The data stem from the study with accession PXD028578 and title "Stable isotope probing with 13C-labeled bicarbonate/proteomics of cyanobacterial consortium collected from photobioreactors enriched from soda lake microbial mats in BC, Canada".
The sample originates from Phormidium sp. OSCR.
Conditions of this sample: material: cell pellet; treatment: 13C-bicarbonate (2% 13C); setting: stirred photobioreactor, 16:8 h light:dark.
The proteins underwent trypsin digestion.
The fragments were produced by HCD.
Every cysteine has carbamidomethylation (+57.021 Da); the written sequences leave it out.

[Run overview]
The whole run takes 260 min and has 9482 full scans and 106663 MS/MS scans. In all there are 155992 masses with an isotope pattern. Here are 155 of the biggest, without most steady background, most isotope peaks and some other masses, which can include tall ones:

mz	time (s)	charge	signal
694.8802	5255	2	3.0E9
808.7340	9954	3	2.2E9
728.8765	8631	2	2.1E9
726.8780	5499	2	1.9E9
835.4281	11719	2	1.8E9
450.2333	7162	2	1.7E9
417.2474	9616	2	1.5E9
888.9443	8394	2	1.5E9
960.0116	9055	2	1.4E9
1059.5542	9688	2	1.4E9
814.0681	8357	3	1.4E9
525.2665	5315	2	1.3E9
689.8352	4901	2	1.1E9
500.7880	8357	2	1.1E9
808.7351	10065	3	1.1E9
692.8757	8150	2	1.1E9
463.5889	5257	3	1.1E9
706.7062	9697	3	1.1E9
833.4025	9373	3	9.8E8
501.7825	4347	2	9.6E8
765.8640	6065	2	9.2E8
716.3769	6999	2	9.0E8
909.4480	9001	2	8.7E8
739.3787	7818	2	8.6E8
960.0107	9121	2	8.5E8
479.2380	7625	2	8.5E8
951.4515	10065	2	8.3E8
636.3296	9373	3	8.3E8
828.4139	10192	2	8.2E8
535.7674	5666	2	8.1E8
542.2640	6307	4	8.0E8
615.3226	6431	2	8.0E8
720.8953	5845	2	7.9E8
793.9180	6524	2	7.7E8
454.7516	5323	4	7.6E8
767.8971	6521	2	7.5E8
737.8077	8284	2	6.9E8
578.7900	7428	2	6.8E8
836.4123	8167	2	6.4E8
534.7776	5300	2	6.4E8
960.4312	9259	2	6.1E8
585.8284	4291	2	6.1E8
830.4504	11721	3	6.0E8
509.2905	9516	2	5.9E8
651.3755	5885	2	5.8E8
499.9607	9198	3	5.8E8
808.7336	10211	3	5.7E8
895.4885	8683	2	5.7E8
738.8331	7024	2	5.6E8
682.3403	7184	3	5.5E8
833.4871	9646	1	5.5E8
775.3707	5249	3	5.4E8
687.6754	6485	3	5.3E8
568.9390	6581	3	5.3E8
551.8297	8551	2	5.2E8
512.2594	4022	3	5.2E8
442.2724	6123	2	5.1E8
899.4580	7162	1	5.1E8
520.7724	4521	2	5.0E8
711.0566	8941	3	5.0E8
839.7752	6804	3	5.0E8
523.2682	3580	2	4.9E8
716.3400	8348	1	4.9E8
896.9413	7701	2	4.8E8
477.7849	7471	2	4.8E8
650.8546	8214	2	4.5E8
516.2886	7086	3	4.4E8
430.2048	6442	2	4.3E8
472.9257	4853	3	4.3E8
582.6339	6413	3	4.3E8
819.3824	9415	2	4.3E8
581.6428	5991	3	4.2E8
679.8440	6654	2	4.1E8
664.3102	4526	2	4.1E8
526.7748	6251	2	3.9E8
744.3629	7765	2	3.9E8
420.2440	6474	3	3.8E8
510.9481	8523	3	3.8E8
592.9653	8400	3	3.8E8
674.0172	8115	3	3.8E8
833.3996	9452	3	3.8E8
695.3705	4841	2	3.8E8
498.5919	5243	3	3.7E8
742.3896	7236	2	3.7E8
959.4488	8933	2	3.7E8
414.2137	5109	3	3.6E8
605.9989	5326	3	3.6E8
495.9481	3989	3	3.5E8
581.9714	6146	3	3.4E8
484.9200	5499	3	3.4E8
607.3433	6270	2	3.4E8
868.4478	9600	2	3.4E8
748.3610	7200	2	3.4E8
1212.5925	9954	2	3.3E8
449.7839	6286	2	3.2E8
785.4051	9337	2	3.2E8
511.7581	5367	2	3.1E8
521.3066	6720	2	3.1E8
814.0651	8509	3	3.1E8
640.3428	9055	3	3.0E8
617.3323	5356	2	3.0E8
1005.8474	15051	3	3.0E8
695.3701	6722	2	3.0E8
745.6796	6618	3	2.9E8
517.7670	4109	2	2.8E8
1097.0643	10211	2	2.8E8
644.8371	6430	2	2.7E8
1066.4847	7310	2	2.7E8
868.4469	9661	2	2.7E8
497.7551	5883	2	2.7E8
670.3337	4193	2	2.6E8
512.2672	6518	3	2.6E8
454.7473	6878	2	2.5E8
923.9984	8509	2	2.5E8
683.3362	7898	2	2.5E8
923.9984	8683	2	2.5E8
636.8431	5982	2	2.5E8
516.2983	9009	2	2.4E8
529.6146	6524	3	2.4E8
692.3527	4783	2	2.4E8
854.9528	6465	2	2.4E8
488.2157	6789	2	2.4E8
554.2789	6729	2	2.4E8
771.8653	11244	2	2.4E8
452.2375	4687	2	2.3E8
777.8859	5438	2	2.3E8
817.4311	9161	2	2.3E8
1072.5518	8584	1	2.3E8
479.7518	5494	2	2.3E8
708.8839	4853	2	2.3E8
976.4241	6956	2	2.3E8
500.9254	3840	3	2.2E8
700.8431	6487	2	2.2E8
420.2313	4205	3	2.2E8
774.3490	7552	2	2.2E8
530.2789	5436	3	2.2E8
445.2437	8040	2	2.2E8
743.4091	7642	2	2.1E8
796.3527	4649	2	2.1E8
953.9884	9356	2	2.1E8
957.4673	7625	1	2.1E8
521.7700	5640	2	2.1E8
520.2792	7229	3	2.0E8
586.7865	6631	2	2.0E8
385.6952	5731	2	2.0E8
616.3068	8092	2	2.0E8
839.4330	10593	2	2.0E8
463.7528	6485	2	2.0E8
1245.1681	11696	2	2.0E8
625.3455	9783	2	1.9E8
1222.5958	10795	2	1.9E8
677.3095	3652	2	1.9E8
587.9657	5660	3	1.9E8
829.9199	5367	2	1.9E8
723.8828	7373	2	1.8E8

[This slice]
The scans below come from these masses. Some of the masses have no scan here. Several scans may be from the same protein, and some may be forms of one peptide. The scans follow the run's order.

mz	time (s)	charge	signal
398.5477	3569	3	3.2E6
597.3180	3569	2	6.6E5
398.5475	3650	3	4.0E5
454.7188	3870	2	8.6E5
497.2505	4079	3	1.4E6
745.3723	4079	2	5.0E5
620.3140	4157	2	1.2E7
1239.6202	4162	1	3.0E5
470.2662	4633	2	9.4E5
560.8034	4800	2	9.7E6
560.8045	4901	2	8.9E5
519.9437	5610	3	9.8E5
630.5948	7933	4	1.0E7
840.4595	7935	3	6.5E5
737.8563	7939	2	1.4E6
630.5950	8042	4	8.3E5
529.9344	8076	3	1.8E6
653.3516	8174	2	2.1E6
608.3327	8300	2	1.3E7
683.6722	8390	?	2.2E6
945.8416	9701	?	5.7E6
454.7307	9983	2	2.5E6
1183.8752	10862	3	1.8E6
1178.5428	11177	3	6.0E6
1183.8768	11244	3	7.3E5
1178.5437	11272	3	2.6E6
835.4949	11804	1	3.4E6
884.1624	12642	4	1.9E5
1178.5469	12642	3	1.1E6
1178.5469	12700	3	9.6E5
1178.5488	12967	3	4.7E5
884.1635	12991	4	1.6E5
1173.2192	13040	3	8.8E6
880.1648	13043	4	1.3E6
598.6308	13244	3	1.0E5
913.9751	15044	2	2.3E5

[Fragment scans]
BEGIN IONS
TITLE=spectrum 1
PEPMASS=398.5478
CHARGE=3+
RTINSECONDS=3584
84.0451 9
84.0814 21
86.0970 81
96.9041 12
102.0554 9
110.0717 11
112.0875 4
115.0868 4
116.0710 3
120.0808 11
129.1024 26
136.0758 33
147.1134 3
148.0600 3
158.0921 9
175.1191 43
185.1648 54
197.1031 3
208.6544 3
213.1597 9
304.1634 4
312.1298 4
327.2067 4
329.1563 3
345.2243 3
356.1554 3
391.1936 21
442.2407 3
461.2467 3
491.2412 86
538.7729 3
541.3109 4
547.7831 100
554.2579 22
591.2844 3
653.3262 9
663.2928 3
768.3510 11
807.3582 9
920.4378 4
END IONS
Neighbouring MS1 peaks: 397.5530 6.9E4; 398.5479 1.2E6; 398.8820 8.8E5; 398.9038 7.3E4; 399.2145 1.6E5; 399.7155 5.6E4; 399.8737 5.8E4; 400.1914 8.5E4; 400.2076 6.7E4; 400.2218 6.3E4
Best hit: VLGRDVYSER
Probability: 99%
Annotated peaks: imm(E-H2O) at 84.0451, imm(L/I) at 86.0970, imm(E) at 102.0554, imm(R-NH3) at 112.0875, imm(Y) at 136.0758, y1-NH3 at 158.0921, y1 at 175.1191, a2 at 185.1648, b2 at 213.1597, y2 at 304.1634, int. GRD at 329.1563, y3 at 391.1936, int. LGRD at 442.2407, y8^2+ at 491.2412, y9-H2O^2+ at 538.7729, b5 at 541.3109, y9^2+ at 547.7831, y4 at 554.2579, y5 at 653.3262, y6 at 768.3510

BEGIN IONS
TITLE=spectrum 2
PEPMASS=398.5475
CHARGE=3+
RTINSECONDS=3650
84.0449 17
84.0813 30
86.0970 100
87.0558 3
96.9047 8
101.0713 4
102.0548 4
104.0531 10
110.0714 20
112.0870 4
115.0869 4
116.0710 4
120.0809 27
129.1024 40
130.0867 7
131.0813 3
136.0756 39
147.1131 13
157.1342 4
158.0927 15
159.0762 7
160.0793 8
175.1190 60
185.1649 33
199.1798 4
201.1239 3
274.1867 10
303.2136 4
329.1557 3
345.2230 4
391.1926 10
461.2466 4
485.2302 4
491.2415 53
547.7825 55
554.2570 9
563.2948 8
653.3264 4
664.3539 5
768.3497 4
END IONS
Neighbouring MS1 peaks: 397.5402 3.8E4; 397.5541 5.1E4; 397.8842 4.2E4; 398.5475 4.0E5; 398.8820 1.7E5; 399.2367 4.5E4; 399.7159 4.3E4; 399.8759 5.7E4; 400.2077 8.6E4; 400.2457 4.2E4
The same precursor as scan 1. Recurring here: scan 1's y1, y3, y4, y5, y6, y8^2+ and y9^2+.
Best hit: VLGRDVYSER
Probability: 99%
Annotated peaks: imm(E-H2O) at 84.0449, imm(L/I) at 86.0970, imm(E) at 102.0548, imm(R-NH3) at 112.0870, imm(Y) at 136.0756, y1-NH3 at 158.0927, y1 at 175.1190, a2 at 185.1649, int. GRD at 329.1557, y3 at 391.1926, y8^2+ at 491.2415, y9^2+ at 547.7825, y4 at 554.2570, y5 at 653.3264, y6 at 768.3497

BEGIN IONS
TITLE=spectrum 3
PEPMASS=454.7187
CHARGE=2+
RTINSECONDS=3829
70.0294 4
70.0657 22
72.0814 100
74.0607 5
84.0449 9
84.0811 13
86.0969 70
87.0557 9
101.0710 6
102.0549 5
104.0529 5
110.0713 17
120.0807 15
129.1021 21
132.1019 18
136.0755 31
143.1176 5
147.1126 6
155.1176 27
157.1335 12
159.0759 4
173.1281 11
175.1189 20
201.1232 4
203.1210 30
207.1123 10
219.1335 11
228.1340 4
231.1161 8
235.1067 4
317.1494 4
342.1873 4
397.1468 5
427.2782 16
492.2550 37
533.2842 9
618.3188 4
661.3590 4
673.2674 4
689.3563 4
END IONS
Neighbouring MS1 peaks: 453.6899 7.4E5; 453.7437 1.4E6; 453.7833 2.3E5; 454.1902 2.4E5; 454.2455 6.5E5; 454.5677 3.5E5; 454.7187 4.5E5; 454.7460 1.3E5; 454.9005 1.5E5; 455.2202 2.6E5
Best hit: VMADPYGR
Probability: 30%
Close rivals: other (70%)
Annotated peaks: imm(P) at 70.0657, imm(V) at 72.0814, imm(M) at 104.0529, imm(Y) at 136.0755, y1 at 175.1189, a2 at 203.1210, b2 at 231.1161, y4 at 492.2550

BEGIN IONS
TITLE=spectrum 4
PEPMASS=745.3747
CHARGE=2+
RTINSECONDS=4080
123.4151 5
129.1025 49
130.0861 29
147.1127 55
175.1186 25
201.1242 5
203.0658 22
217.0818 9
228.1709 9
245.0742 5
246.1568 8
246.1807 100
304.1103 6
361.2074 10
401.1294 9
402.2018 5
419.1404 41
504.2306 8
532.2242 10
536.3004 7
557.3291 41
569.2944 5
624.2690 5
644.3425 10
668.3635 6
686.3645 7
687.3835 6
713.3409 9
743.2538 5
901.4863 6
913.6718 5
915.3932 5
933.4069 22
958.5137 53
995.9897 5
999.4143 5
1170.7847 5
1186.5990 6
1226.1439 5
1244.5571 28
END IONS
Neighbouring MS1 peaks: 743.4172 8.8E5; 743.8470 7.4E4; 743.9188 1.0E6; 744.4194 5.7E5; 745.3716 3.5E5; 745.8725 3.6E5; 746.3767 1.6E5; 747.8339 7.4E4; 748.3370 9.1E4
Best hit: SDTDLGSKEPVDVK
Probability: 99%
Annotated peaks: y1-H2O at 129.1025, y1-NH3 at 130.0861, y1 at 147.1127, b2 at 203.0658, int. DT at 217.0818, y2-H2O at 228.1709, y2 at 246.1807, b3 at 304.1103, y3 at 361.2074, b4-H2O at 401.1294, b4 at 419.1404, a5 at 504.2306, b5 at 532.2242, y10^2+ at 536.3004, y5 at 557.3291, y12^2+ at 644.3425, y6-H2O at 668.3635, y6 at 686.3645, y8 at 901.4863, b9-H2O at 915.3932, b9 at 933.4069, y9 at 958.5137, b12 at 1244.5571

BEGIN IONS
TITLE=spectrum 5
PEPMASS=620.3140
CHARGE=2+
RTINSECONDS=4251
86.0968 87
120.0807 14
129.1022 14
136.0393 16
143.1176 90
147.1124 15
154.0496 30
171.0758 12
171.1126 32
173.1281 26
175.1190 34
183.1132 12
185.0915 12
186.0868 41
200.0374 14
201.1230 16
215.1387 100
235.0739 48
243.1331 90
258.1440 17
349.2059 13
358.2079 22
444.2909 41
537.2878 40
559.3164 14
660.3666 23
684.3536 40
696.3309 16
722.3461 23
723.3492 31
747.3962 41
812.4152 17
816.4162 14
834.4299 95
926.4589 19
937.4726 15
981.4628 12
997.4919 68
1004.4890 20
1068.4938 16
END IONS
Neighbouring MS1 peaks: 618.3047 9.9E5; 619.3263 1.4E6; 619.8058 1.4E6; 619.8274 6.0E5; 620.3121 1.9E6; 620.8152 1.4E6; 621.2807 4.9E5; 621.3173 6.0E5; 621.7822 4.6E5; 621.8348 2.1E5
Best hit: LEANQFSTTTK
Probability: 99%
Annotated peaks: imm(L/I) at 86.0968, imm(F) at 120.0807, y1-H2O at 129.1022, y1 at 147.1124, a2 at 215.1387, b2 at 243.1331, y3 at 349.2059, y5 at 537.2878, y6 at 684.3536, y7 at 812.4152, y8 at 926.4589, y9 at 997.4919

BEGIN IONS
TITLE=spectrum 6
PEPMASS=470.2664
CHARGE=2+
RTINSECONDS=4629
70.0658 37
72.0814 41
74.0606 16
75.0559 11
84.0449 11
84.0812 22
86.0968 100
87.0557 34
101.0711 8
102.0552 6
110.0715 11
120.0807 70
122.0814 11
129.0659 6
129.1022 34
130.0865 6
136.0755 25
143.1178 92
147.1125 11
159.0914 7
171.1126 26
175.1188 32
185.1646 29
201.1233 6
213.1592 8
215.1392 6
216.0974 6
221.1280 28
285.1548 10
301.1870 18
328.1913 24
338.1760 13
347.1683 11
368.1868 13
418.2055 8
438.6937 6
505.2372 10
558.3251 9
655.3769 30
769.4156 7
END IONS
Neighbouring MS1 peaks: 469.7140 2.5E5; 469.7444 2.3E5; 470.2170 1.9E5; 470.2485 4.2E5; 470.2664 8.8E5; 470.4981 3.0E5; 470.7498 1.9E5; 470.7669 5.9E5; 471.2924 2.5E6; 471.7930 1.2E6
Best hit: GLNPGSLGPK
Probability: 99%
Annotated peaks: imm(P) at 70.0658, imm(K-NH3) at 84.0812, imm(L/I) at 86.0968, imm(N) at 87.0557, y1-H2O at 129.1022, y1-NH3 at 130.0865, a2 at 143.1178, y1 at 147.1125, b2 at 171.1126, int. SL at 201.1233, b3 at 285.1548, y3 at 301.1870, y7^2+ at 328.1913, y6 at 558.3251, y7 at 655.3769, y8 at 769.4156

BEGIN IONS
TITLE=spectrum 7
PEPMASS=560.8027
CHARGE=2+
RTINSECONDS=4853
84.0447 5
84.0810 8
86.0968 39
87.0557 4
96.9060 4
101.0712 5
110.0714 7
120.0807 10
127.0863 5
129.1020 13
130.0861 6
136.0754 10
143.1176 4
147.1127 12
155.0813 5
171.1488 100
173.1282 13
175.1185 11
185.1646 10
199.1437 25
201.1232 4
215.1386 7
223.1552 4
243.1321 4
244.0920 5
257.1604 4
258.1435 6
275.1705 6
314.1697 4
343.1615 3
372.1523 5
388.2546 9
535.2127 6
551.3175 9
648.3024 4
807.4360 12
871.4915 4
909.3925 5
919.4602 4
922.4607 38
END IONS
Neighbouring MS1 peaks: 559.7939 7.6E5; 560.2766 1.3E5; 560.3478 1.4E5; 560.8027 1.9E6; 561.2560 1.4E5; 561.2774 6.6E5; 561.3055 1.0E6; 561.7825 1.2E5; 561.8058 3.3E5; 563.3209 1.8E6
Best hit: VVDGAQYLQK
Probability: 99%
Annotated peaks: imm(Q-NH3) at 84.0447, imm(K-NH3) at 84.0810, imm(L/I) at 86.0968, imm(Q) at 101.0712, y1-H2O at 129.1020, y1-NH3 at 130.0861, imm(Y) at 136.0754, y1 at 147.1127, a2 at 171.1488, b2 at 199.1437, int. DGA at 244.0920, y2-H2O at 257.1604, y2-NH3 at 258.1435, y2 at 275.1705, b3 at 314.1697, int. VDGA at 343.1615, int. DGAQ at 372.1523, y3 at 388.2546, y4 at 551.3175, y7 at 807.4360, y8 at 922.4607

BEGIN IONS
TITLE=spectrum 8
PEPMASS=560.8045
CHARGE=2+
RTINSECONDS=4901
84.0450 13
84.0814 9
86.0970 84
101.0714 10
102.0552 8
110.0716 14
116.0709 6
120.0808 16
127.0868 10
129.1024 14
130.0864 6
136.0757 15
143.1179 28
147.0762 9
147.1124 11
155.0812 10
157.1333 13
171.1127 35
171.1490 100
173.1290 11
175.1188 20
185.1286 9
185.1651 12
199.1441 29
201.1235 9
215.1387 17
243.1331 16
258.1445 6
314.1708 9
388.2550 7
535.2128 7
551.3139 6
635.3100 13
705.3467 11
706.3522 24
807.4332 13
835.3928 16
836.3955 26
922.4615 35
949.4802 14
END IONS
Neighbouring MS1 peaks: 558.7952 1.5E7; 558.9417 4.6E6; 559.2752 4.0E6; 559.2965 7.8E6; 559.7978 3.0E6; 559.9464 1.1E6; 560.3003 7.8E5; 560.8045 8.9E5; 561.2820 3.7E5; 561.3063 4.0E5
Same precursor as scan 7. The peaks in common include scan 7's b2, b3, y1, y3, y4, y7 and y8.
Best hit: VVDGAQYLQK
Probability: 99%
Annotated peaks: imm(Q-NH3) at 84.0450, imm(K-NH3) at 84.0814, imm(L/I) at 86.0970, imm(Q) at 101.0714, y1-H2O at 129.1024, y1-NH3 at 130.0864, imm(Y) at 136.0757, y1 at 147.1124, a2 at 171.1490, b2 at 199.1441, y2-NH3 at 258.1445, b3 at 314.1708, y3 at 388.2550, y4 at 551.3139, y7 at 807.4332, y8 at 922.4615

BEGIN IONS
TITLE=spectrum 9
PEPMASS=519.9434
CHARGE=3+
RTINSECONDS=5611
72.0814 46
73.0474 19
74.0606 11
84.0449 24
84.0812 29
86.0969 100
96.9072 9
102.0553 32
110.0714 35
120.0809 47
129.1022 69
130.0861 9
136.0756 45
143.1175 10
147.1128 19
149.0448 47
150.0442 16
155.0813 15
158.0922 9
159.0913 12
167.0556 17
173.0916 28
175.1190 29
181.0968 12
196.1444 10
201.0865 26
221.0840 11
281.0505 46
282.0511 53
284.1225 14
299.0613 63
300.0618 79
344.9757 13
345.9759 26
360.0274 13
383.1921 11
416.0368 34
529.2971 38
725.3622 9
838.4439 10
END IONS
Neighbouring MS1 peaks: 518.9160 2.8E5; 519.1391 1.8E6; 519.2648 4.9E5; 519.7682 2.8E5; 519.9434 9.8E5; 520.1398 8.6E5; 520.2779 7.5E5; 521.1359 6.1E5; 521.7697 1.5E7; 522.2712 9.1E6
Best hit: TKEPFEPTVPGEVK
Probability: 60%
Close rivals: other (40%)
Annotated peaks: imm(V) at 72.0814, y1^2+ at 74.0606, imm(E-H2O) at 84.0449, imm(K-NH3) at 84.0812, imm(E) at 102.0553, imm(F) at 120.0809, y1-H2O at 129.1022, y1-NH3 at 130.0861, y1 at 147.1128, y5 at 529.2971

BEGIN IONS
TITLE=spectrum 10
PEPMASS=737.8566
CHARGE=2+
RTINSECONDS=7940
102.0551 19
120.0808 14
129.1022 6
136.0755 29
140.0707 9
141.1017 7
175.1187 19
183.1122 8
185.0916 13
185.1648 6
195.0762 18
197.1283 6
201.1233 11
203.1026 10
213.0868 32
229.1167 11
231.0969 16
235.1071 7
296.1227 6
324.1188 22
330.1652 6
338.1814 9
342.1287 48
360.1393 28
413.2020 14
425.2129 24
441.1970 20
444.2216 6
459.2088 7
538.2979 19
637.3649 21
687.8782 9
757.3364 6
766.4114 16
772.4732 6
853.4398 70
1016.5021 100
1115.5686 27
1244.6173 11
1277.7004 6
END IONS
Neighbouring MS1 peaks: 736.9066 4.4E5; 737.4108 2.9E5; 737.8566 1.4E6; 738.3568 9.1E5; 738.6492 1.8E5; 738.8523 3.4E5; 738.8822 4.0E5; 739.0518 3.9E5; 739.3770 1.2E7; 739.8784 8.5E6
Best hit: ETEVYSEVLSYR
Probability: 98%
Protein: GMP synthase [glutamine-hydrolyzing] (guaA, A0A1U7IZ38, Phormidium tenue)
Annotated peaks: a1 at 102.0551, imm(Y) at 136.0755, y1 at 175.1187, int. LS-H2O at 183.1122, int. LS at 201.1233, a2 at 203.1026, b2-H2O at 213.0868, int. EV at 229.1167, b2 at 231.0969, int. TEV at 330.1652, y2 at 338.1814, b3-H2O at 342.1287, b3 at 360.1393, y3 at 425.2129, b4-H2O at 441.1970, b4 at 459.2088, y4 at 538.2979, y5 at 637.3649, y6 at 766.4114, y7 at 853.4398, y8 at 1016.5021, y9 at 1115.5686, y10 at 1244.6173

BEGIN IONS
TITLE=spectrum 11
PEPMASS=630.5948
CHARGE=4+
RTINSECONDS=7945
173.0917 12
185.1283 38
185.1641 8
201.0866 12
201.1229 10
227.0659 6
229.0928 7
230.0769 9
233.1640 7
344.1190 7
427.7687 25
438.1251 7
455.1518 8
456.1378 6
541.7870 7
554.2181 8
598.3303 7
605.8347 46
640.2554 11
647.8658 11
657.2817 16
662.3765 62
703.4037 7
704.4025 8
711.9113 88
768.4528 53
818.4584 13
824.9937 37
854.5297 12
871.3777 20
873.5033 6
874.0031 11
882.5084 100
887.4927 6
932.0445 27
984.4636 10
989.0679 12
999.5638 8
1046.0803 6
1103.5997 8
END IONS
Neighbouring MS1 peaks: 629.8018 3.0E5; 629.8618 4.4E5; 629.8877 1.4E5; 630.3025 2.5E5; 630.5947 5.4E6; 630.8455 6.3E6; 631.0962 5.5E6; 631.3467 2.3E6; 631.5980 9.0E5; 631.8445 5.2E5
Best hit: LAEDNNVDLLVLGSPDRRPNIAK
Probability: 99%
Annotated peaks: int. AE-CO at 173.0917, b2 at 185.1283, int. AE at 201.0866, y2-NH3 at 201.1229, int. NN at 229.0928, int. DN at 230.0769, int. DNN at 344.1190, y7^2+ at 427.7687, y11^2+ at 605.8347, b6-NH3 at 640.2554, b6 at 657.2817, y12^2+ at 662.3765, y13-NH3^2+ at 703.4037, y13^2+ at 711.9113, y14^2+ at 768.4528, y15^2+ at 824.9937, y7 at 854.5297, b8 at 871.3777, y16-H2O^2+ at 873.5033, y16-NH3^2+ at 874.0031, y16^2+ at 882.5084, y17^2+ at 932.0445, b9 at 984.4636, y18^2+ at 989.0679, y19^2+ at 1046.0803, y20^2+ at 1103.5997

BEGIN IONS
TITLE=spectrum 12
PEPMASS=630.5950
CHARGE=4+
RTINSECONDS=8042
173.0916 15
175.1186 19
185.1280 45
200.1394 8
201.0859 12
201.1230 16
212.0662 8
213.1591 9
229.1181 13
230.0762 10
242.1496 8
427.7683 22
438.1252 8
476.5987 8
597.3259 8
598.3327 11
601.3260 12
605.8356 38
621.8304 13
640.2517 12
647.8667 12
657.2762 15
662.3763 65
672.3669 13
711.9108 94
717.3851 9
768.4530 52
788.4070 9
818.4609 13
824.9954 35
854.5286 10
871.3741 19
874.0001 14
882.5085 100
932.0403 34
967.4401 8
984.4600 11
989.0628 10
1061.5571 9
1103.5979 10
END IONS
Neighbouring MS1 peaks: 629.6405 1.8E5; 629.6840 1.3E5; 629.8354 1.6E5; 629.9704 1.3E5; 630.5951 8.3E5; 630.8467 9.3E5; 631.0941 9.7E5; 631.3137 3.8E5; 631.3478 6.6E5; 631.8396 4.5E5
The same precursor as scan 11, but 2 min later. Recurring here: that scan's y12^2+, y13^2+, y14^2+, y15^2+, y16^2+, y17^2+, y18^2+ and y20^2+.
Best hit: LAEDNNVDLLVLGSPDRRPNIAK
Probability: 99%
Annotated peaks: int. AE-CO at 173.0916, b2 at 185.1280, y2-H2O at 200.1394, int. AE at 201.0859, y2-NH3 at 201.1230, int. LV at 213.1591, int. DL at 229.1181, int. DN at 230.0762, y7^2+ at 427.7683, y11-NH3^2+ at 597.3259, y11^2+ at 605.8356, b6-NH3 at 640.2517, b6 at 657.2762, y12^2+ at 662.3763, y13^2+ at 711.9108, y14^2+ at 768.4530, y15^2+ at 824.9954, y7 at 854.5286, b8 at 871.3741, y16-NH3^2+ at 874.0001, y16^2+ at 882.5085, y17^2+ at 932.0403, b9-NH3 at 967.4401, b9 at 984.4600, y18^2+ at 989.0628, y20^2+ at 1103.5979

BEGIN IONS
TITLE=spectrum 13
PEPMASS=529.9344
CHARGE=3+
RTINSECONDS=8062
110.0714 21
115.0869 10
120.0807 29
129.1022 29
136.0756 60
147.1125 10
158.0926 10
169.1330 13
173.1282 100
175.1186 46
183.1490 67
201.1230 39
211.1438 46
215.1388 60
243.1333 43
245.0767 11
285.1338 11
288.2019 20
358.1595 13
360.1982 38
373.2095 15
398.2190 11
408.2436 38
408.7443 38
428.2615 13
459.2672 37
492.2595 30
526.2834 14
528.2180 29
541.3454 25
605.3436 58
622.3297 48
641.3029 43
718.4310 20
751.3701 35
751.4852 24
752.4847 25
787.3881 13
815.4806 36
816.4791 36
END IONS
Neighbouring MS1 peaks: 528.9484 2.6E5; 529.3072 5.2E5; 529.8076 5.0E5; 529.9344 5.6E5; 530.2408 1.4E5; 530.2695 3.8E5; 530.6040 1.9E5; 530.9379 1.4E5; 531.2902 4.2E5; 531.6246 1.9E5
Best hit: DQFHIPVEYVNAR
Probability: 99%
Annotated peaks: imm(H) at 110.0714, imm(F) at 120.0807, imm(Y) at 136.0756, y1-NH3 at 158.0926, y1 at 175.1186, y3 at 360.1982, int. FHI at 398.2190, y4 at 459.2672, b4 at 528.2180, y5 at 622.3297, b5 at 641.3029, y6 at 751.3701

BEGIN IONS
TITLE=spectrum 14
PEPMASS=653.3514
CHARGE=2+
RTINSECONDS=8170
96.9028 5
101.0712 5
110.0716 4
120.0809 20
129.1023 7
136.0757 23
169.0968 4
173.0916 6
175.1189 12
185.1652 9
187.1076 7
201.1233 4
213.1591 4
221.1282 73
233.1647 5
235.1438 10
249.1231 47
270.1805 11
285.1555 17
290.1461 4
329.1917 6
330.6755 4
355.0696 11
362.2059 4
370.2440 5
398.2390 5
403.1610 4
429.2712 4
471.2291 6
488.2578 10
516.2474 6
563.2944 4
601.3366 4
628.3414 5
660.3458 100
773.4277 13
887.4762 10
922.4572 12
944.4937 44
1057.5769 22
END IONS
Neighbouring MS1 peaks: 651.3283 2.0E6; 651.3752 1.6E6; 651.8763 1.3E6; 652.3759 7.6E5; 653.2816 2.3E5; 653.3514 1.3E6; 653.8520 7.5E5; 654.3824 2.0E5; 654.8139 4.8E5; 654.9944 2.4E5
Best hit: TFIGNLPAYRPG
Probability: 99%
Annotated peaks: imm(F) at 120.0809, imm(Y) at 136.0757, int. PA at 169.0968, y2 at 173.0916, a2 at 221.1282, b2 at 249.1231, int. IGN at 285.1555, y3 at 329.1917, y6^2+ at 330.6755, b3 at 362.2059, int. IGNL at 398.2390, int. PAYR at 488.2578, b5-NH3 at 516.2474, y5 at 563.2944, b6-H2O at 628.3414, y6 at 660.3458, y7 at 773.4277, y8 at 887.4762, y9 at 944.4937, y10 at 1057.5769

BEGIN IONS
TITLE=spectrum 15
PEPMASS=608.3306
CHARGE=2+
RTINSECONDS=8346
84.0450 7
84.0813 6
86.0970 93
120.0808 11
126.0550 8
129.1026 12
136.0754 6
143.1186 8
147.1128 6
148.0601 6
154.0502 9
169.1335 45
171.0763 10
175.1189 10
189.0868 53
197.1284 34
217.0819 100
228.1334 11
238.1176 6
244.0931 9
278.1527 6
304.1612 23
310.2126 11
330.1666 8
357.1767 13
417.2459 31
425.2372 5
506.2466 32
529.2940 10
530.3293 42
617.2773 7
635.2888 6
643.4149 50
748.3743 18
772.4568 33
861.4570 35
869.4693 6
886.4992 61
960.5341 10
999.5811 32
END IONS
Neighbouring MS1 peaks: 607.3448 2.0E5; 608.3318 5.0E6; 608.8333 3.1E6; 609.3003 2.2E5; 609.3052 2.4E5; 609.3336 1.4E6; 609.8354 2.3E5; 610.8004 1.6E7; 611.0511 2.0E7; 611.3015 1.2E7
Best hit: ASPVLLEPMMK
Probability: 65%
Close rivals: ASPVILEPMMK (30%)
Leucine and isoleucine cannot be told apart here.
Annotated peaks (first sequence): imm(E-H2O) at 84.0450, imm(K-NH3) at 84.0813, imm(L/I) at 86.0970, y1-H2O at 129.1026, y1 at 147.1128, a3 at 228.1334, b3-H2O at 238.1176, y2 at 278.1527, int. PVL at 310.2126, y4 at 506.2466, y9^2+ at 529.2940, y5-H2O at 617.2773, y5 at 635.2888, y6 at 748.3743, y7 at 861.4570, y8 at 960.5341

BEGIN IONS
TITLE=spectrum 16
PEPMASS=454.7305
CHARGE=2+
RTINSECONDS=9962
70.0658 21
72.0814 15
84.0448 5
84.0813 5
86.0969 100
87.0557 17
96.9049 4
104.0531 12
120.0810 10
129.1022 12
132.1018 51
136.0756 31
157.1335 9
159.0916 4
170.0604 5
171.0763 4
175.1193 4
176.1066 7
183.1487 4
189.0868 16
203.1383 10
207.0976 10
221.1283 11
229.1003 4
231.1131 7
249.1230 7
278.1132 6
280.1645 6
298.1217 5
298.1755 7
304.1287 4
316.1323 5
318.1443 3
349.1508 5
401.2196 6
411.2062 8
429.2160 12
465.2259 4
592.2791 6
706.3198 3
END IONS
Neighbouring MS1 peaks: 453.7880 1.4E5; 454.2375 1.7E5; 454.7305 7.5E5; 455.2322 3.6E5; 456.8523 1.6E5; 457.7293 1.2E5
Best hit: MPSIYNAL
Probability: 99%
Annotated peaks: imm(P) at 70.0658, imm(L/I) at 86.0969, imm(N) at 87.0557, imm(M) at 104.0531, y1 at 132.1018, imm(Y) at 136.0756, y2 at 203.1383, b2 at 229.1003, int. YN at 278.1132, int. PSI-H2O at 280.1645, b3-H2O at 298.1217, int. PSI at 298.1755, b3 at 316.1323, int. YNA at 349.1508, a4 at 401.2196, b4-H2O at 411.2062, b4 at 429.2160, b5 at 592.2791, b6 at 706.3198

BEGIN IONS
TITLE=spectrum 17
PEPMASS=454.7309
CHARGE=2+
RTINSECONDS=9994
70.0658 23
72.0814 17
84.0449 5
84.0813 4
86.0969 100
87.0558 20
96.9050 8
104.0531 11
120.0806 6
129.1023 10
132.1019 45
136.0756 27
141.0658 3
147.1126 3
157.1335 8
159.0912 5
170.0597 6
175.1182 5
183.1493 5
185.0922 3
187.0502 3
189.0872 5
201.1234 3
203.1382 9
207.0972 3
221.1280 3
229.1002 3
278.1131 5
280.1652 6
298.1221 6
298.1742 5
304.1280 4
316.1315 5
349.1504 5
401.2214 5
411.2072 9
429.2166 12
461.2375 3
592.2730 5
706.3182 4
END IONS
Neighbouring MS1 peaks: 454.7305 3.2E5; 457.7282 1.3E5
The same precursor as scan 16. Shared peaks include that scan's b2, b3, b4, b5, b6, y1 and y2.
Best hit: MPSIYNAL
Probability: 99%
Annotated peaks: imm(P) at 70.0658, imm(L/I) at 86.0969, imm(N) at 87.0558, imm(M) at 104.0531, y1 at 132.1019, imm(Y) at 136.0756, int. PS at 185.0922, int. SI at 201.1234, y2 at 203.1382, b2 at 229.1002, int. YN at 278.1131, int. PSI-H2O at 280.1652, b3-H2O at 298.1221, int. PSI at 298.1742, b3 at 316.1315, int. YNA at 349.1504, a4 at 401.2214, b4-H2O at 411.2072, b4 at 429.2166, int. PSIY at 461.2375, b5 at 592.2730, b6 at 706.3182

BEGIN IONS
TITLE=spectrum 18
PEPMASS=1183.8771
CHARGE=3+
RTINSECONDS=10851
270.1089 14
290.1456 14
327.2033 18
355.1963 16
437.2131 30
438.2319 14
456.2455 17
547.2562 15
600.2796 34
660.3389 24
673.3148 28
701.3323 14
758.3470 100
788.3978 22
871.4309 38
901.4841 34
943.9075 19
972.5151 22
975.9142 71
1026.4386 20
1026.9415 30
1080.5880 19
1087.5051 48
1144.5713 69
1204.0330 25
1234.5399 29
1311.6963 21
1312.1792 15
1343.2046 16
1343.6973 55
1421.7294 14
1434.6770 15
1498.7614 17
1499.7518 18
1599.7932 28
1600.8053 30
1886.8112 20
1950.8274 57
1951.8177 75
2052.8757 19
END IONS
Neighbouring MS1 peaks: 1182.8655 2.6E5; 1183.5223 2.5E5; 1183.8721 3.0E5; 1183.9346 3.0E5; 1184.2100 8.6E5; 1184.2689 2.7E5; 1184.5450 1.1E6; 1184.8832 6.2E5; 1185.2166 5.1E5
Best hit: M(ox)KEAALQIAGDPSGITPGDCSSLM(ox)SEIGTYFDR
Probability: 99%
Annotated peaks: int. GDP at 270.1089, y2 at 290.1456, int. PSGI at 355.1963, y3 at 437.2131, int. PSGIT at 456.2455, b5 at 547.2562, y4 at 600.2796, b6 at 660.3389, y5 at 701.3323, y6 at 758.3470, b7 at 788.3978, y7 at 871.4309, b8 at 901.4841, b9 at 972.5151, y17^2+ at 975.9142, y18^2+ at 1026.4386, y18^2+ isotope at 1026.9415, y9 at 1087.5051, b11 at 1144.5713, y10 at 1234.5399, y12 at 1434.6770, b15 at 1498.7614, b15 isotope at 1499.7518, b16 at 1599.7932, b16 isotope at 1600.8053, y17 at 1950.8274, y17 isotope at 1951.8177

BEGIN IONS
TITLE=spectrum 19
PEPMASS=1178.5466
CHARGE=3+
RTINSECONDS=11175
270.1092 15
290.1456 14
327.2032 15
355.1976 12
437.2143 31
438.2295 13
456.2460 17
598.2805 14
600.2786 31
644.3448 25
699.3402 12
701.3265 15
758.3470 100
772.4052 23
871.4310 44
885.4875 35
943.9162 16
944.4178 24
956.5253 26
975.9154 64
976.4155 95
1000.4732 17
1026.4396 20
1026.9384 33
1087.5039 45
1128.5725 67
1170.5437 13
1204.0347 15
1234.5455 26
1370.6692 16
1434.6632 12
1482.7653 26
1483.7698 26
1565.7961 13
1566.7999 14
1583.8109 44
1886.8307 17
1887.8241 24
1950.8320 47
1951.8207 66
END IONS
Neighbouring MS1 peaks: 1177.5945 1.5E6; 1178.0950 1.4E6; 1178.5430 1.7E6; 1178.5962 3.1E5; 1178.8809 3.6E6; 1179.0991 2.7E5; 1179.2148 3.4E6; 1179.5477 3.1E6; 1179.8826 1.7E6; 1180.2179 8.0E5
Compared with scan 18, the neutral mass is about 15.99 Da lighter. The peaks in common include that scan's y6, y7, y9, y10, y12, y17, y17^2+ and y18^2+. Moved by the same mass: scan 18's b6 to 644.3448, b7 to 772.4052, b8 to 885.4875, b9 to 956.5253, b11 to 1128.5725.
Best hit: MKEAALQIAGDPSGITPGDCSSLM(ox)SEIGTYFDR
Probability: 99%
Annotated peaks: int. GDP at 270.1092, y2 at 290.1456, int. PSGI at 355.1976, y3 at 437.2143, int. PSGIT at 456.2460, y4 at 600.2786, b6 at 644.3448, y5 at 701.3265, y6 at 758.3470, b7 at 772.4052, y7 at 871.4310, b8 at 885.4875, y17-CH4SO^2+ at 943.9162, y17-CH4SO^2+ isotope at 944.4178, b9 at 956.5253, y17^2+ at 975.9154, y17^2+ isotope at 976.4155, y8 at 1000.4732, y18^2+ at 1026.4396, y18^2+ isotope at 1026.9384, y9 at 1087.5039, b11 at 1128.5725, y10-CH4SO at 1170.5437, y10 at 1234.5455, y12-CH4SO at 1370.6692, y12 at 1434.6632, b15 at 1482.7653, b15 isotope at 1483.7698, b16-H2O at 1565.7961, b16-H2O isotope at 1566.7999, b16 at 1583.8109, y17-CH4SO at 1886.8307, y17-CH4SO isotope at 1887.8241, y17 at 1950.8320, y17 isotope at 1951.8207

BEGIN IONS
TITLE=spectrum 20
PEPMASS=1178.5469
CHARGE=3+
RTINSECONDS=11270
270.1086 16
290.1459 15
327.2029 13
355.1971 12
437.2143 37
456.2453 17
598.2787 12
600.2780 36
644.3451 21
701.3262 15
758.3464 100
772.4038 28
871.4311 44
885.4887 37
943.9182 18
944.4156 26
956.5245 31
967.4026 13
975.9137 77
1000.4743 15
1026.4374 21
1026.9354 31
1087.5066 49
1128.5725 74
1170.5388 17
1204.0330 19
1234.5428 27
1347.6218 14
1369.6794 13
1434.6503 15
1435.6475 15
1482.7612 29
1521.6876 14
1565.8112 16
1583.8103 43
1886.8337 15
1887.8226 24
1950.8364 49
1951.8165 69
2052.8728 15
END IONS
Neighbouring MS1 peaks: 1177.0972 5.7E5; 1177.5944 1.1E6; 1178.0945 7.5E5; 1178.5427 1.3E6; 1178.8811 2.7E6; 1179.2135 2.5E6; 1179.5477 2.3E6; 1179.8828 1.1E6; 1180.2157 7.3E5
The same precursor as scan 19, but 2 min later. Recurring here: scan 19's y7, y8, y9, y10, y12, y17, y17^2+ and y18^2+.
Best hit: MKEAALQIAGDPSGITPGDCSSLM(ox)SEIGTYFDR
Probability: 99%
Annotated peaks: int. GDP at 270.1086, y2 at 290.1459, int. PSGI at 355.1971, y3 at 437.2143, int. PSGIT at 456.2453, y4 at 600.2780, b6 at 644.3451, y5 at 701.3262, y6 at 758.3464, b7 at 772.4038, y7 at 871.4311, b8 at 885.4887, y17-CH4SO^2+ at 943.9182, y17-CH4SO^2+ isotope at 944.4156, b9 at 956.5245, y17-NH3^2+ at 967.4026, y17^2+ at 975.9137, y8 at 1000.4743, y18^2+ at 1026.4374, y18^2+ isotope at 1026.9354, y9 at 1087.5066, b11 at 1128.5725, y10-CH4SO at 1170.5388, y10 at 1234.5428, y11 at 1347.6218, b14 at 1369.6794, y12 at 1434.6503, y12 isotope at 1435.6475, b15 at 1482.7612, y13 at 1521.6876, b16-H2O at 1565.8112, b16 at 1583.8103, y17-CH4SO at 1886.8337, y17-CH4SO isotope at 1887.8226, y17 at 1950.8364

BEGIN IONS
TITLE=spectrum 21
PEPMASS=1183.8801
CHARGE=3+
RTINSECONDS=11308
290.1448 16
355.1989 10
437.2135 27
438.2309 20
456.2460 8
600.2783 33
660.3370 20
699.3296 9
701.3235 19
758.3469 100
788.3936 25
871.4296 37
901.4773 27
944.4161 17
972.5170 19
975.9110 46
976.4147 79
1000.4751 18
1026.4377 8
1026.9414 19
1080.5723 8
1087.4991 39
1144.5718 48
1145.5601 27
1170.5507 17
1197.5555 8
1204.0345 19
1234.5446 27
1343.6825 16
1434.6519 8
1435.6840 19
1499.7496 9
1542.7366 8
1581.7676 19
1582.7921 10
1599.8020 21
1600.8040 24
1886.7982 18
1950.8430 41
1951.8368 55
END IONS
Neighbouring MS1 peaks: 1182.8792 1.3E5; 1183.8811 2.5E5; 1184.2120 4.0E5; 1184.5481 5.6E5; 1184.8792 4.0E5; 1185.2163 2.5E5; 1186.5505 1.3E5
The same precursor as scan 18, but 8 min later. Recurring here: scan 18's y5, y6, y7, y9, y10, y12, y17^2+ and y18^2+.
Best hit: M(ox)KEAALQIAGDPSGITPGDCSSLM(ox)SEIGTYFDR
Probability: 99%
Annotated peaks: y2 at 290.1448, int. PSGI at 355.1989, y3 at 437.2135, int. PSGIT at 456.2460, y4 at 600.2783, b6 at 660.3370, y5 at 701.3235, y6 at 758.3469, b7 at 788.3936, y7 at 871.4296, b8 at 901.4773, b9 at 972.5170, y17^2+ at 975.9110, y17^2+ isotope at 976.4147, y8 at 1000.4751, y18^2+ at 1026.4377, y18^2+ isotope at 1026.9414, b11-CH4SO at 1080.5723, y9 at 1087.4991, b11 at 1144.5718, y10 at 1234.5446, y12 at 1434.6519, b16-NH3 at 1582.7921, b16 at 1599.8020, b16 isotope at 1600.8040

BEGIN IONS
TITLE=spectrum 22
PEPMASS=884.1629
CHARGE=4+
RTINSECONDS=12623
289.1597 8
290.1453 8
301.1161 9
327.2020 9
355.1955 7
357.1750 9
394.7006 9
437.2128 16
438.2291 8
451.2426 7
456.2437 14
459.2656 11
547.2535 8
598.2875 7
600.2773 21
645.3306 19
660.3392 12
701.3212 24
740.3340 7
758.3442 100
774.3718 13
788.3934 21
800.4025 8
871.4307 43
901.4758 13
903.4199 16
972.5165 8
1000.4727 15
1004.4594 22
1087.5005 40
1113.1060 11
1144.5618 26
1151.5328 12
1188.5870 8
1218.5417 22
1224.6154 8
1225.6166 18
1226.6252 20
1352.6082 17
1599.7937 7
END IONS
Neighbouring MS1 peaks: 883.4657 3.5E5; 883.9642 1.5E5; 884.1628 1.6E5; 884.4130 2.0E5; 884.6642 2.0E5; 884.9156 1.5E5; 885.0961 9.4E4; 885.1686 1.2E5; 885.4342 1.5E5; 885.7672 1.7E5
The same neutral mass as scan 20, at another charge, but 23 min later. A modification may sit on another residue here, which would move the fragments between the two sites. Shared peaks include that scan's y2, y3, y4, y5, y6, y7, y8 and y9.
Best hit: M(ox)KEAALQIAGDPSGITPGDCSSLMSEIGTYFDR
Probability: 99%
Annotated peaks: y2 at 290.1453, int. PSGI at 355.1955, int. IAGD at 357.1750, b7^2+ at 394.7006, y3 at 437.2128, b8^2+ at 451.2426, int. PSGIT at 456.2437, b5 at 547.2535, y4 at 600.2773, b6 at 660.3392, y5 at 701.3212, y6-H2O at 740.3340, y6 at 758.3442, b7 at 788.3934, b16^2+ at 800.4025, y7 at 871.4307, b8 at 901.4758, b9 at 972.5165, y8 at 1000.4727, y9 at 1087.5005, b11 at 1144.5618, y10 at 1218.5417, b16 at 1599.7937

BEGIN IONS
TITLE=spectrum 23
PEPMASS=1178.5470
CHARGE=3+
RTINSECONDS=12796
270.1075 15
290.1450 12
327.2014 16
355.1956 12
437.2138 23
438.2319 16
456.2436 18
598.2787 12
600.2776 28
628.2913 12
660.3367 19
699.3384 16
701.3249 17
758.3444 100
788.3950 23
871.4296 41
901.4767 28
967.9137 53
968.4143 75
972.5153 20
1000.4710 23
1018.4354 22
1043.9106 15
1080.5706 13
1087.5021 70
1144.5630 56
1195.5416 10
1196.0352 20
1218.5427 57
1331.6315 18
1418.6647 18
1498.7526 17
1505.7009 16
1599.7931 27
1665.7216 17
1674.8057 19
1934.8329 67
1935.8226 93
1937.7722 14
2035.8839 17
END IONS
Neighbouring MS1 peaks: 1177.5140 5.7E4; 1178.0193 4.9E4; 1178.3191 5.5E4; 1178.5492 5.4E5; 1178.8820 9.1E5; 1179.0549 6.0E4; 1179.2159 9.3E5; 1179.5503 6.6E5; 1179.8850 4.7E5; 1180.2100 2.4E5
The same precursor as scan 20, but 25 min later. A modification may sit on another residue here, which would move the fragments between the two sites. Shared peaks include scan 20's y2, y3, y4, y5, y6, y7, y8 and y9.
Best hit: M(ox)KEAALQIAGDPSGITPGDCSSLMSEIGTYFDR
Probability: 99%
Annotated peaks: int. GDP at 270.1075, y2 at 290.1450, int. PSGI at 355.1956, y3 at 437.2138, int. PSGIT at 456.2436, y4 at 600.2776, b6 at 660.3367, y5 at 701.3249, y6 at 758.3444, b7 at 788.3950, y7 at 871.4296, b8 at 901.4767, y17^2+ at 967.9137, y17^2+ isotope at 968.4143, b9 at 972.5153, y8 at 1000.4710, y18^2+ at 1018.4354, b11-CH4SO at 1080.5706, y9 at 1087.5021, b11 at 1144.5630, y22^2+ at 1195.5416, y22^2+ isotope at 1196.0352, y10 at 1218.5427, y11 at 1331.6315, y12 at 1418.6647, b15 at 1498.7526, y13 at 1505.7009, b16 at 1599.7931, y14 at 1665.7216, y17 at 1934.8329, y17 isotope at 1935.8226, y18 at 2035.8839

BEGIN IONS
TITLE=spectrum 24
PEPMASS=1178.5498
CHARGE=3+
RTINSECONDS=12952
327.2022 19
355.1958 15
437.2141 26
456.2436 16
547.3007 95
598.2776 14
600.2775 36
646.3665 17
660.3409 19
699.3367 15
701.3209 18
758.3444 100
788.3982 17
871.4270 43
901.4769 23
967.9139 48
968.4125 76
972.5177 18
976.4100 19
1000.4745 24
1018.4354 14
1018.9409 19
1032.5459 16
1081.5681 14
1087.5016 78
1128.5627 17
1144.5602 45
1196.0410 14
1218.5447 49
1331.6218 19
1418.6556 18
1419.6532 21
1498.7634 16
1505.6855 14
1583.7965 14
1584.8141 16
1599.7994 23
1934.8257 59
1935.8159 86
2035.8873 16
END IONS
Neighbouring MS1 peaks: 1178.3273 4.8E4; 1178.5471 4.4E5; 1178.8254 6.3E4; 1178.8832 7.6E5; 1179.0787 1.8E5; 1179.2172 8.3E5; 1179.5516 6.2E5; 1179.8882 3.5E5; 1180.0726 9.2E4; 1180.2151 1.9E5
Same neutral mass as scan 22, at another charge, but 5 min later. The peaks in common include scan 22's y3, y4, y5, y6, y7, y8, y9 and y10.
Best hit: M(ox)KEAALQIAGDPSGITPGDCSSLMSEIGTYFDR
Probability: 99%
Annotated peaks: int. PSGI at 355.1958, y3 at 437.2141, int. PSGIT at 456.2436, y4 at 600.2775, b6 at 660.3409, y5 at 701.3209, y6 at 758.3444, b7 at 788.3982, y7 at 871.4270, b8 at 901.4769, y17^2+ at 967.9139, y17^2+ isotope at 968.4125, b9 at 972.5177, y8 at 1000.4745, y18^2+ at 1018.4354, y18^2+ isotope at 1018.9409, y9 at 1087.5016, b11 at 1144.5602, y10 at 1218.5447, y11 at 1331.6218, y12 at 1418.6556, y12 isotope at 1419.6532, b15 at 1498.7634, y13 at 1505.6855, b16 at 1599.7994, y17 at 1934.8257, y17 isotope at 1935.8159, y18 at 2035.8873

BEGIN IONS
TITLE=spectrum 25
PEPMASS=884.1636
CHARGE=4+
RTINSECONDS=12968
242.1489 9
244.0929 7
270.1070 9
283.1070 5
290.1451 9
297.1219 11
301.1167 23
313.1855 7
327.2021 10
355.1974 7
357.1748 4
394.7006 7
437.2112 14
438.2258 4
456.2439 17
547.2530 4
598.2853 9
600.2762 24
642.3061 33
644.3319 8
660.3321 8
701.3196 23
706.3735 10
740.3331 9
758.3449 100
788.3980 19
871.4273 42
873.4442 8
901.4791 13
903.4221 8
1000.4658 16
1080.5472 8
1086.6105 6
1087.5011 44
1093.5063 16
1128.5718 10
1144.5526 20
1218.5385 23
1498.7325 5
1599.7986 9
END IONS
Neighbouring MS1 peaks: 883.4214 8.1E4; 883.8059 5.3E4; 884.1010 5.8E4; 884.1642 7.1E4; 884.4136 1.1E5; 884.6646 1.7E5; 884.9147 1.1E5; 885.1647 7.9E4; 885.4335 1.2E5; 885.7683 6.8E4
The same neutral mass as scan 24, in a different charge state and at about the same time. Recurring here: that scan's y3, y4, y5, y6, y7, y8, y9 and y10.
Best hit: M(ox)KEAALQIAGDPSGITPGDCSSLMSEIGTYFDR
Probability: 99%
Annotated peaks: int. LQ at 242.1489, int. AGD at 244.0929, int. GDP at 270.1070, y2 at 290.1451, int. ALQ at 313.1855, int. PSGI at 355.1974, int. IAGD at 357.1748, b7^2+ at 394.7006, y3 at 437.2112, int. PSGIT at 456.2439, b5 at 547.2530, y4 at 600.2762, b6 at 660.3321, y5 at 701.3196, y6-H2O at 740.3331, y6 at 758.3449, b7 at 788.3980, y7 at 871.4273, b8 at 901.4791, y8 at 1000.4658, y9 at 1087.5011, b11 at 1144.5526, y10 at 1218.5385, b16 at 1599.7986

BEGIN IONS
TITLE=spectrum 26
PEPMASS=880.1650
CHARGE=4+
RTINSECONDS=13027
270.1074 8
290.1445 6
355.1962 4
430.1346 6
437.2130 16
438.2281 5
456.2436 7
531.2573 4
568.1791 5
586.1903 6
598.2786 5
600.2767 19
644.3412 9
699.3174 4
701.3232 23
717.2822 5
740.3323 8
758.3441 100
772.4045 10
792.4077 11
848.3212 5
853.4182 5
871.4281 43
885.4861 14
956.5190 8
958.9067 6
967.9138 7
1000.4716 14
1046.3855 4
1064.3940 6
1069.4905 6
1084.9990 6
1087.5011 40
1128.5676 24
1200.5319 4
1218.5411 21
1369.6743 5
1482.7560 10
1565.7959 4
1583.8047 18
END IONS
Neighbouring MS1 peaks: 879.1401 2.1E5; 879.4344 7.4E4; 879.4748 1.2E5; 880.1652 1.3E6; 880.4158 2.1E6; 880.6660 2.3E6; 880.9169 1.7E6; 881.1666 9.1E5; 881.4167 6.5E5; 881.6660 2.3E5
Compared with scan 19, the neutral mass is about 15.99 Da lighter. Shared peaks include that scan's y2, y3, y4, y5, y6, y7, y8 and y9. Shifted by that mass, divided by the ion's charge: that scan's y10 to 1218.5411, y17^2+ to 967.9138.
Best hit: MKEAALQIAGDPSGITPGDCSSLMSEIGTYFDR
Probability: 99%
Annotated peaks: int. GDP at 270.1074, y2 at 290.1445, int. PSGI at 355.1962, int. PGDC at 430.1346, y3 at 437.2130, int. PSGIT at 456.2436, b5 at 531.2573, y4 at 600.2767, b6 at 644.3412, y5 at 701.3232, y6-H2O at 740.3323, y6 at 758.3441, b7 at 772.4045, b16^2+ at 792.4077, y7-H2O at 853.4182, y7 at 871.4281, b8 at 885.4861, b9 at 956.5190, y17-H2O^2+ at 958.9067, y17^2+ at 967.9138, y8 at 1000.4716, y9-H2O at 1069.4905, b22-H2O^2+ at 1084.9990, y9 at 1087.5011, b11 at 1128.5676, y10-H2O at 1200.5319, y10 at 1218.5411, b14 at 1369.6743, b15 at 1482.7560, b16-H2O at 1565.7959, b16 at 1583.8047

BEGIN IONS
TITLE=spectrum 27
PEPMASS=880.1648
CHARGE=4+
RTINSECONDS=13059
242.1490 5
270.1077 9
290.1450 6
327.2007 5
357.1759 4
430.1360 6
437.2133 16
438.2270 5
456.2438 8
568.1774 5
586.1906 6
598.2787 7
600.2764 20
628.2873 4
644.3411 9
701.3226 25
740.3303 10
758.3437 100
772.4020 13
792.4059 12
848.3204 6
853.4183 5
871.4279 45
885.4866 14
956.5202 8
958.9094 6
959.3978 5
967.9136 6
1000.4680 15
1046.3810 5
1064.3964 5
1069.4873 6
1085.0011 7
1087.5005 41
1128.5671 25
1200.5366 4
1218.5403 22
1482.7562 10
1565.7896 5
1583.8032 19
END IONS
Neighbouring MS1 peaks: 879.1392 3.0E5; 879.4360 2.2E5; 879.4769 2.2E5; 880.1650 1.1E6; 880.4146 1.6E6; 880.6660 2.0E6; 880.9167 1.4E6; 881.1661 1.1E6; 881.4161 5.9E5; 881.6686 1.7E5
Same precursor as scan 26. Recurring here: scan 26's y4, y5, y6, y7, y8, y9, y10 and y17^2+.
Best hit: MKEAALQIAGDPSGITPGDCSSLMSEIGTYFDR
Probability: 99%
Annotated peaks: int. LQ at 242.1490, int. GDP at 270.1077, y2 at 290.1450, int. IAGD at 357.1759, int. PGDC at 430.1360, y3 at 437.2133, int. PSGIT at 456.2438, y4 at 600.2764, b6 at 644.3411, y5 at 701.3226, y6-H2O at 740.3303, y6 at 758.3437, b7 at 772.4020, b16^2+ at 792.4059, y7-H2O at 853.4183, y7 at 871.4279, b8 at 885.4866, b9 at 956.5202, y17-H2O^2+ at 958.9094, y17-NH3^2+ at 959.3978, y17^2+ at 967.9136, y8 at 1000.4680, y9-H2O at 1069.4873, b22-H2O^2+ at 1085.0011, y9 at 1087.5005, b11 at 1128.5671, y10-H2O at 1200.5366, y10 at 1218.5403, b15 at 1482.7562, b16-H2O at 1565.7896, b16 at 1583.8032

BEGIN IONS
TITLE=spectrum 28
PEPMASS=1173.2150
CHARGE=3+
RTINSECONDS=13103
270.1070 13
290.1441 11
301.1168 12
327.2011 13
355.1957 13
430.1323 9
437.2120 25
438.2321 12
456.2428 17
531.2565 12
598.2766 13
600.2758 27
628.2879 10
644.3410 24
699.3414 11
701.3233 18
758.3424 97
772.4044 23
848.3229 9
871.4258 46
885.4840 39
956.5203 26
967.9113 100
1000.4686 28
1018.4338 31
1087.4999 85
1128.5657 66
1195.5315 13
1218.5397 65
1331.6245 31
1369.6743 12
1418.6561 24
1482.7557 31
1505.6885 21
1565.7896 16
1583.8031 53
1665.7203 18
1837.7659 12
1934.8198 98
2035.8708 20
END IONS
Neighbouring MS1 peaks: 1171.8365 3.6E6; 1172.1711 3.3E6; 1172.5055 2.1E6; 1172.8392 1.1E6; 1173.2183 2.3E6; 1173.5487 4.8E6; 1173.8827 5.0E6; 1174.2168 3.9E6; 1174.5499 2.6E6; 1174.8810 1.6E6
The same neutral mass as scan 27, at another charge. Shared peaks include scan 27's y4, y5, y6, y7, y8, y9, y10 and y17^2+.
Best hit: MKEAALQIAGDPSGITPGDCSSLMSEIGTYFDR
Probability: 99%
Annotated peaks: int. GDP at 270.1070, y2 at 290.1441, int. PSGI at 355.1957, y3 at 437.2120, int. PSGIT at 456.2428, b5 at 531.2565, y4 at 600.2758, b6 at 644.3410, y5 at 701.3233, y6 at 758.3424, b7 at 772.4044, y7 at 871.4258, b8 at 885.4840, b9 at 956.5203, y17^2+ at 967.9113, y8 at 1000.4686, y18^2+ at 1018.4338, y9 at 1087.4999, b11 at 1128.5657, y22^2+ at 1195.5315, y10 at 1218.5397, y11 at 1331.6245, b14 at 1369.6743, y12 at 1418.6561, b15 at 1482.7557, y13 at 1505.6885, b16-H2O at 1565.7896, b16 at 1583.8031, y14 at 1665.7203, y16 at 1837.7659, y17 at 1934.8198, y18 at 2035.8708

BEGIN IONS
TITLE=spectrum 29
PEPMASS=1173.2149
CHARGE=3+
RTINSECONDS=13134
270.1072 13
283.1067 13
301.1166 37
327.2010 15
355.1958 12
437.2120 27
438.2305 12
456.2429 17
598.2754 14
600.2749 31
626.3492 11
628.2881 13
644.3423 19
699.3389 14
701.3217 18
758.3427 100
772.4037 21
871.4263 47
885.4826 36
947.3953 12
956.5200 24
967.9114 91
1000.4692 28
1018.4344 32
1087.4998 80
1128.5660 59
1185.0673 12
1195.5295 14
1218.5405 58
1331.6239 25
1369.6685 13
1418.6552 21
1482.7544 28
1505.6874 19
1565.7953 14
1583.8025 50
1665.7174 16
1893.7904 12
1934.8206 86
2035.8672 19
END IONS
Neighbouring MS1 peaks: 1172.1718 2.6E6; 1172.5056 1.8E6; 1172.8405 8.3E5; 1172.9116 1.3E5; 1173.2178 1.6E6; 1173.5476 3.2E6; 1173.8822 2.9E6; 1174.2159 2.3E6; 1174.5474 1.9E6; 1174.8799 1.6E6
Same precursor as scan 28. Recurring here: that scan's y12, y13, y14, y17, y17^2+, y18, y18^2+ and y22^2+.
Best hit: MKEAALQIAGDPSGITPGDCSSLMSEIGTYFDR
Probability: 99%
Annotated peaks: int. GDP at 270.1072, int. PSGI at 355.1958, y3 at 437.2120, int. PSGIT at 456.2429, y4 at 600.2749, b6 at 644.3423, y5 at 701.3217, y6 at 758.3427, b7 at 772.4037, y7 at 871.4263, b8 at 885.4826, b9 at 956.5200, y17^2+ at 967.9114, y8 at 1000.4692, y18^2+ at 1018.4344, y9 at 1087.4998, b11 at 1128.5660, y22^2+ at 1195.5295, y10 at 1218.5405, y11 at 1331.6239, b14 at 1369.6685, y12 at 1418.6552, b15 at 1482.7544, y13 at 1505.6874, b16-H2O at 1565.7953, b16 at 1583.8025, y14 at 1665.7174, y17 at 1934.8206, y18 at 2035.8672

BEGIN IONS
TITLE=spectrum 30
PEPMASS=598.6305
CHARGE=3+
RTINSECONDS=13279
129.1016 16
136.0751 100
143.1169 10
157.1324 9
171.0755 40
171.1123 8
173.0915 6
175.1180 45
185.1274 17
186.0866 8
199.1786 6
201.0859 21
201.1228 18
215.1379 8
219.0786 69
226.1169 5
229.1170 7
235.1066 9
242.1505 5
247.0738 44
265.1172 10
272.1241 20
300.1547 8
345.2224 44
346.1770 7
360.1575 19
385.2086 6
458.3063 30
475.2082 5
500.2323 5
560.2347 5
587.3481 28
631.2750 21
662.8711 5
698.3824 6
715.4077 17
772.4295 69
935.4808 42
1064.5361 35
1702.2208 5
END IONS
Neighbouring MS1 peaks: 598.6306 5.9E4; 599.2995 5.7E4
Best hit: DMLAEAVEYGQELGLR
Probability: 99%
Annotated peaks: imm(Y) at 136.0751, int. AV-CO at 143.1169, int. LA-CO at 157.1324, int. AV at 171.1123, int. AE-CO at 173.0915, y1 at 175.1180, int. LA at 185.1274, int. GQ at 186.0866, int. AE at 201.0859, int. VE-CO at 201.1228, a2 at 219.0786, int. VE at 229.1170, b2 at 247.0738, int. AEA at 272.1241, int. EAV at 300.1547, y3 at 345.2224, b3 at 360.1575, int. LAEA at 385.2086, y4 at 458.3063, b5 at 560.2347, y5 at 587.3481, b6 at 631.2750, y6-NH3 at 698.3824, y6 at 715.4077, y7 at 772.4295, y8 at 935.4808, y9 at 1064.5361

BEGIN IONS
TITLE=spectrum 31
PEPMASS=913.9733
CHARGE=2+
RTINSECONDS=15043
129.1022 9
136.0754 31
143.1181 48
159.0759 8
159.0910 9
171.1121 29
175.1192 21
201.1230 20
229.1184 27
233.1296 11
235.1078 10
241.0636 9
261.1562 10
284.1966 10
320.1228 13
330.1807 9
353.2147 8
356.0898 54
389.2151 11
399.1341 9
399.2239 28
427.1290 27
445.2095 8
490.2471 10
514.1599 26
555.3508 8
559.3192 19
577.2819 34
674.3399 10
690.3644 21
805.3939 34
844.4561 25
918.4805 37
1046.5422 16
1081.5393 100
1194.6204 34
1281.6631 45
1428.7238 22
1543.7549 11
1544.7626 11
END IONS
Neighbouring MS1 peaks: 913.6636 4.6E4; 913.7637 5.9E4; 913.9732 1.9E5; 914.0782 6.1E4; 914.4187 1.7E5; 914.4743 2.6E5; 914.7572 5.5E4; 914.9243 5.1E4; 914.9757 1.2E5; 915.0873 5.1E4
Best hit: GLLDFSIYLDISDEVK
Probability: 99%
Annotated peaks: y1-H2O at 129.1022, imm(Y) at 136.0754, a2 at 143.1181, b2 at 171.1121, int. SI at 201.1230, int. LD at 229.1184, int. FS at 235.1078, b3 at 284.1966, b4 at 399.2239, y4 at 490.2471, y5 at 577.2819, y6 at 690.3644, y7 at 805.3939, y8 at 918.4805, y9 at 1081.5393, y10 at 1194.6204, y11 at 1281.6631, y12 at 1428.7238, y13 at 1543.7549, y13 isotope at 1544.7626

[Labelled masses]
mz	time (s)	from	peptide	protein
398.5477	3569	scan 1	VLGRDVYSER	-
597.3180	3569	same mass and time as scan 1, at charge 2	VLGRDVYSER	-
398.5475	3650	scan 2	VLGRDVYSER	-
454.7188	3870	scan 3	VMADPYGR (only a guess)	-
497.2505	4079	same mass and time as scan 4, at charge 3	SDTDLGSKEPVDVK	-
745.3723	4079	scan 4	SDTDLGSKEPVDVK	-
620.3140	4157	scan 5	LEANQFSTTTK	-
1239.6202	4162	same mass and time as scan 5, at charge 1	LEANQFSTTTK	-
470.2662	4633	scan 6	GLNPGSLGPK	-
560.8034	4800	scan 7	VVDGAQYLQK	-
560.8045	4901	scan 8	VVDGAQYLQK	-
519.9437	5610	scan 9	TKEPFEPTVPGEVK (uncertain)	-
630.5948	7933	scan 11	LAEDNNVDLLVLGSPDRRPNIAK	-
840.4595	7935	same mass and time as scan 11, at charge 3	LAEDNNVDLLVLGSPDRRPNIAK	-
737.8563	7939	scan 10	ETEVYSEVLSYR	guaA
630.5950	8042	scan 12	LAEDNNVDLLVLGSPDRRPNIAK	-
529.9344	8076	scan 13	DQFHIPVEYVNAR	-
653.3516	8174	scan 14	TFIGNLPAYRPG	-
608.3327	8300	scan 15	ASPVLLEPMMK (I or L uncertain)	-
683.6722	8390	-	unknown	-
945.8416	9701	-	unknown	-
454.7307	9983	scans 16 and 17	MPSIYNAL	-
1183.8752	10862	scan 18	M(ox)KEAALQIAGDPSGITPGDCSSLM(ox)SEIGTYFDR	-
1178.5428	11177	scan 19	MKEAALQIAGDPSGITPGDCSSLM(ox)SEIGTYFDR	-
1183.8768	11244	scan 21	M(ox)KEAALQIAGDPSGITPGDCSSLM(ox)SEIGTYFDR	-
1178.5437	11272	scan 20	MKEAALQIAGDPSGITPGDCSSLM(ox)SEIGTYFDR	-
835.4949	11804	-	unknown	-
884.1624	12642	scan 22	M(ox)KEAALQIAGDPSGITPGDCSSLMSEIGTYFDR	-
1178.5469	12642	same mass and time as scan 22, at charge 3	M(ox)KEAALQIAGDPSGITPGDCSSLMSEIGTYFDR	-
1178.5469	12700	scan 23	M(ox)KEAALQIAGDPSGITPGDCSSLMSEIGTYFDR	-
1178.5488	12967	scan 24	M(ox)KEAALQIAGDPSGITPGDCSSLMSEIGTYFDR	-
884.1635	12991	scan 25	M(ox)KEAALQIAGDPSGITPGDCSSLMSEIGTYFDR	-
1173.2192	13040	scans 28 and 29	MKEAALQIAGDPSGITPGDCSSLMSEIGTYFDR	-
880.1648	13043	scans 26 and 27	MKEAALQIAGDPSGITPGDCSSLMSEIGTYFDR	-
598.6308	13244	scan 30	DMLAEAVEYGQELGLR	-
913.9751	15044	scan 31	GLLDFSIYLDISDEVK	-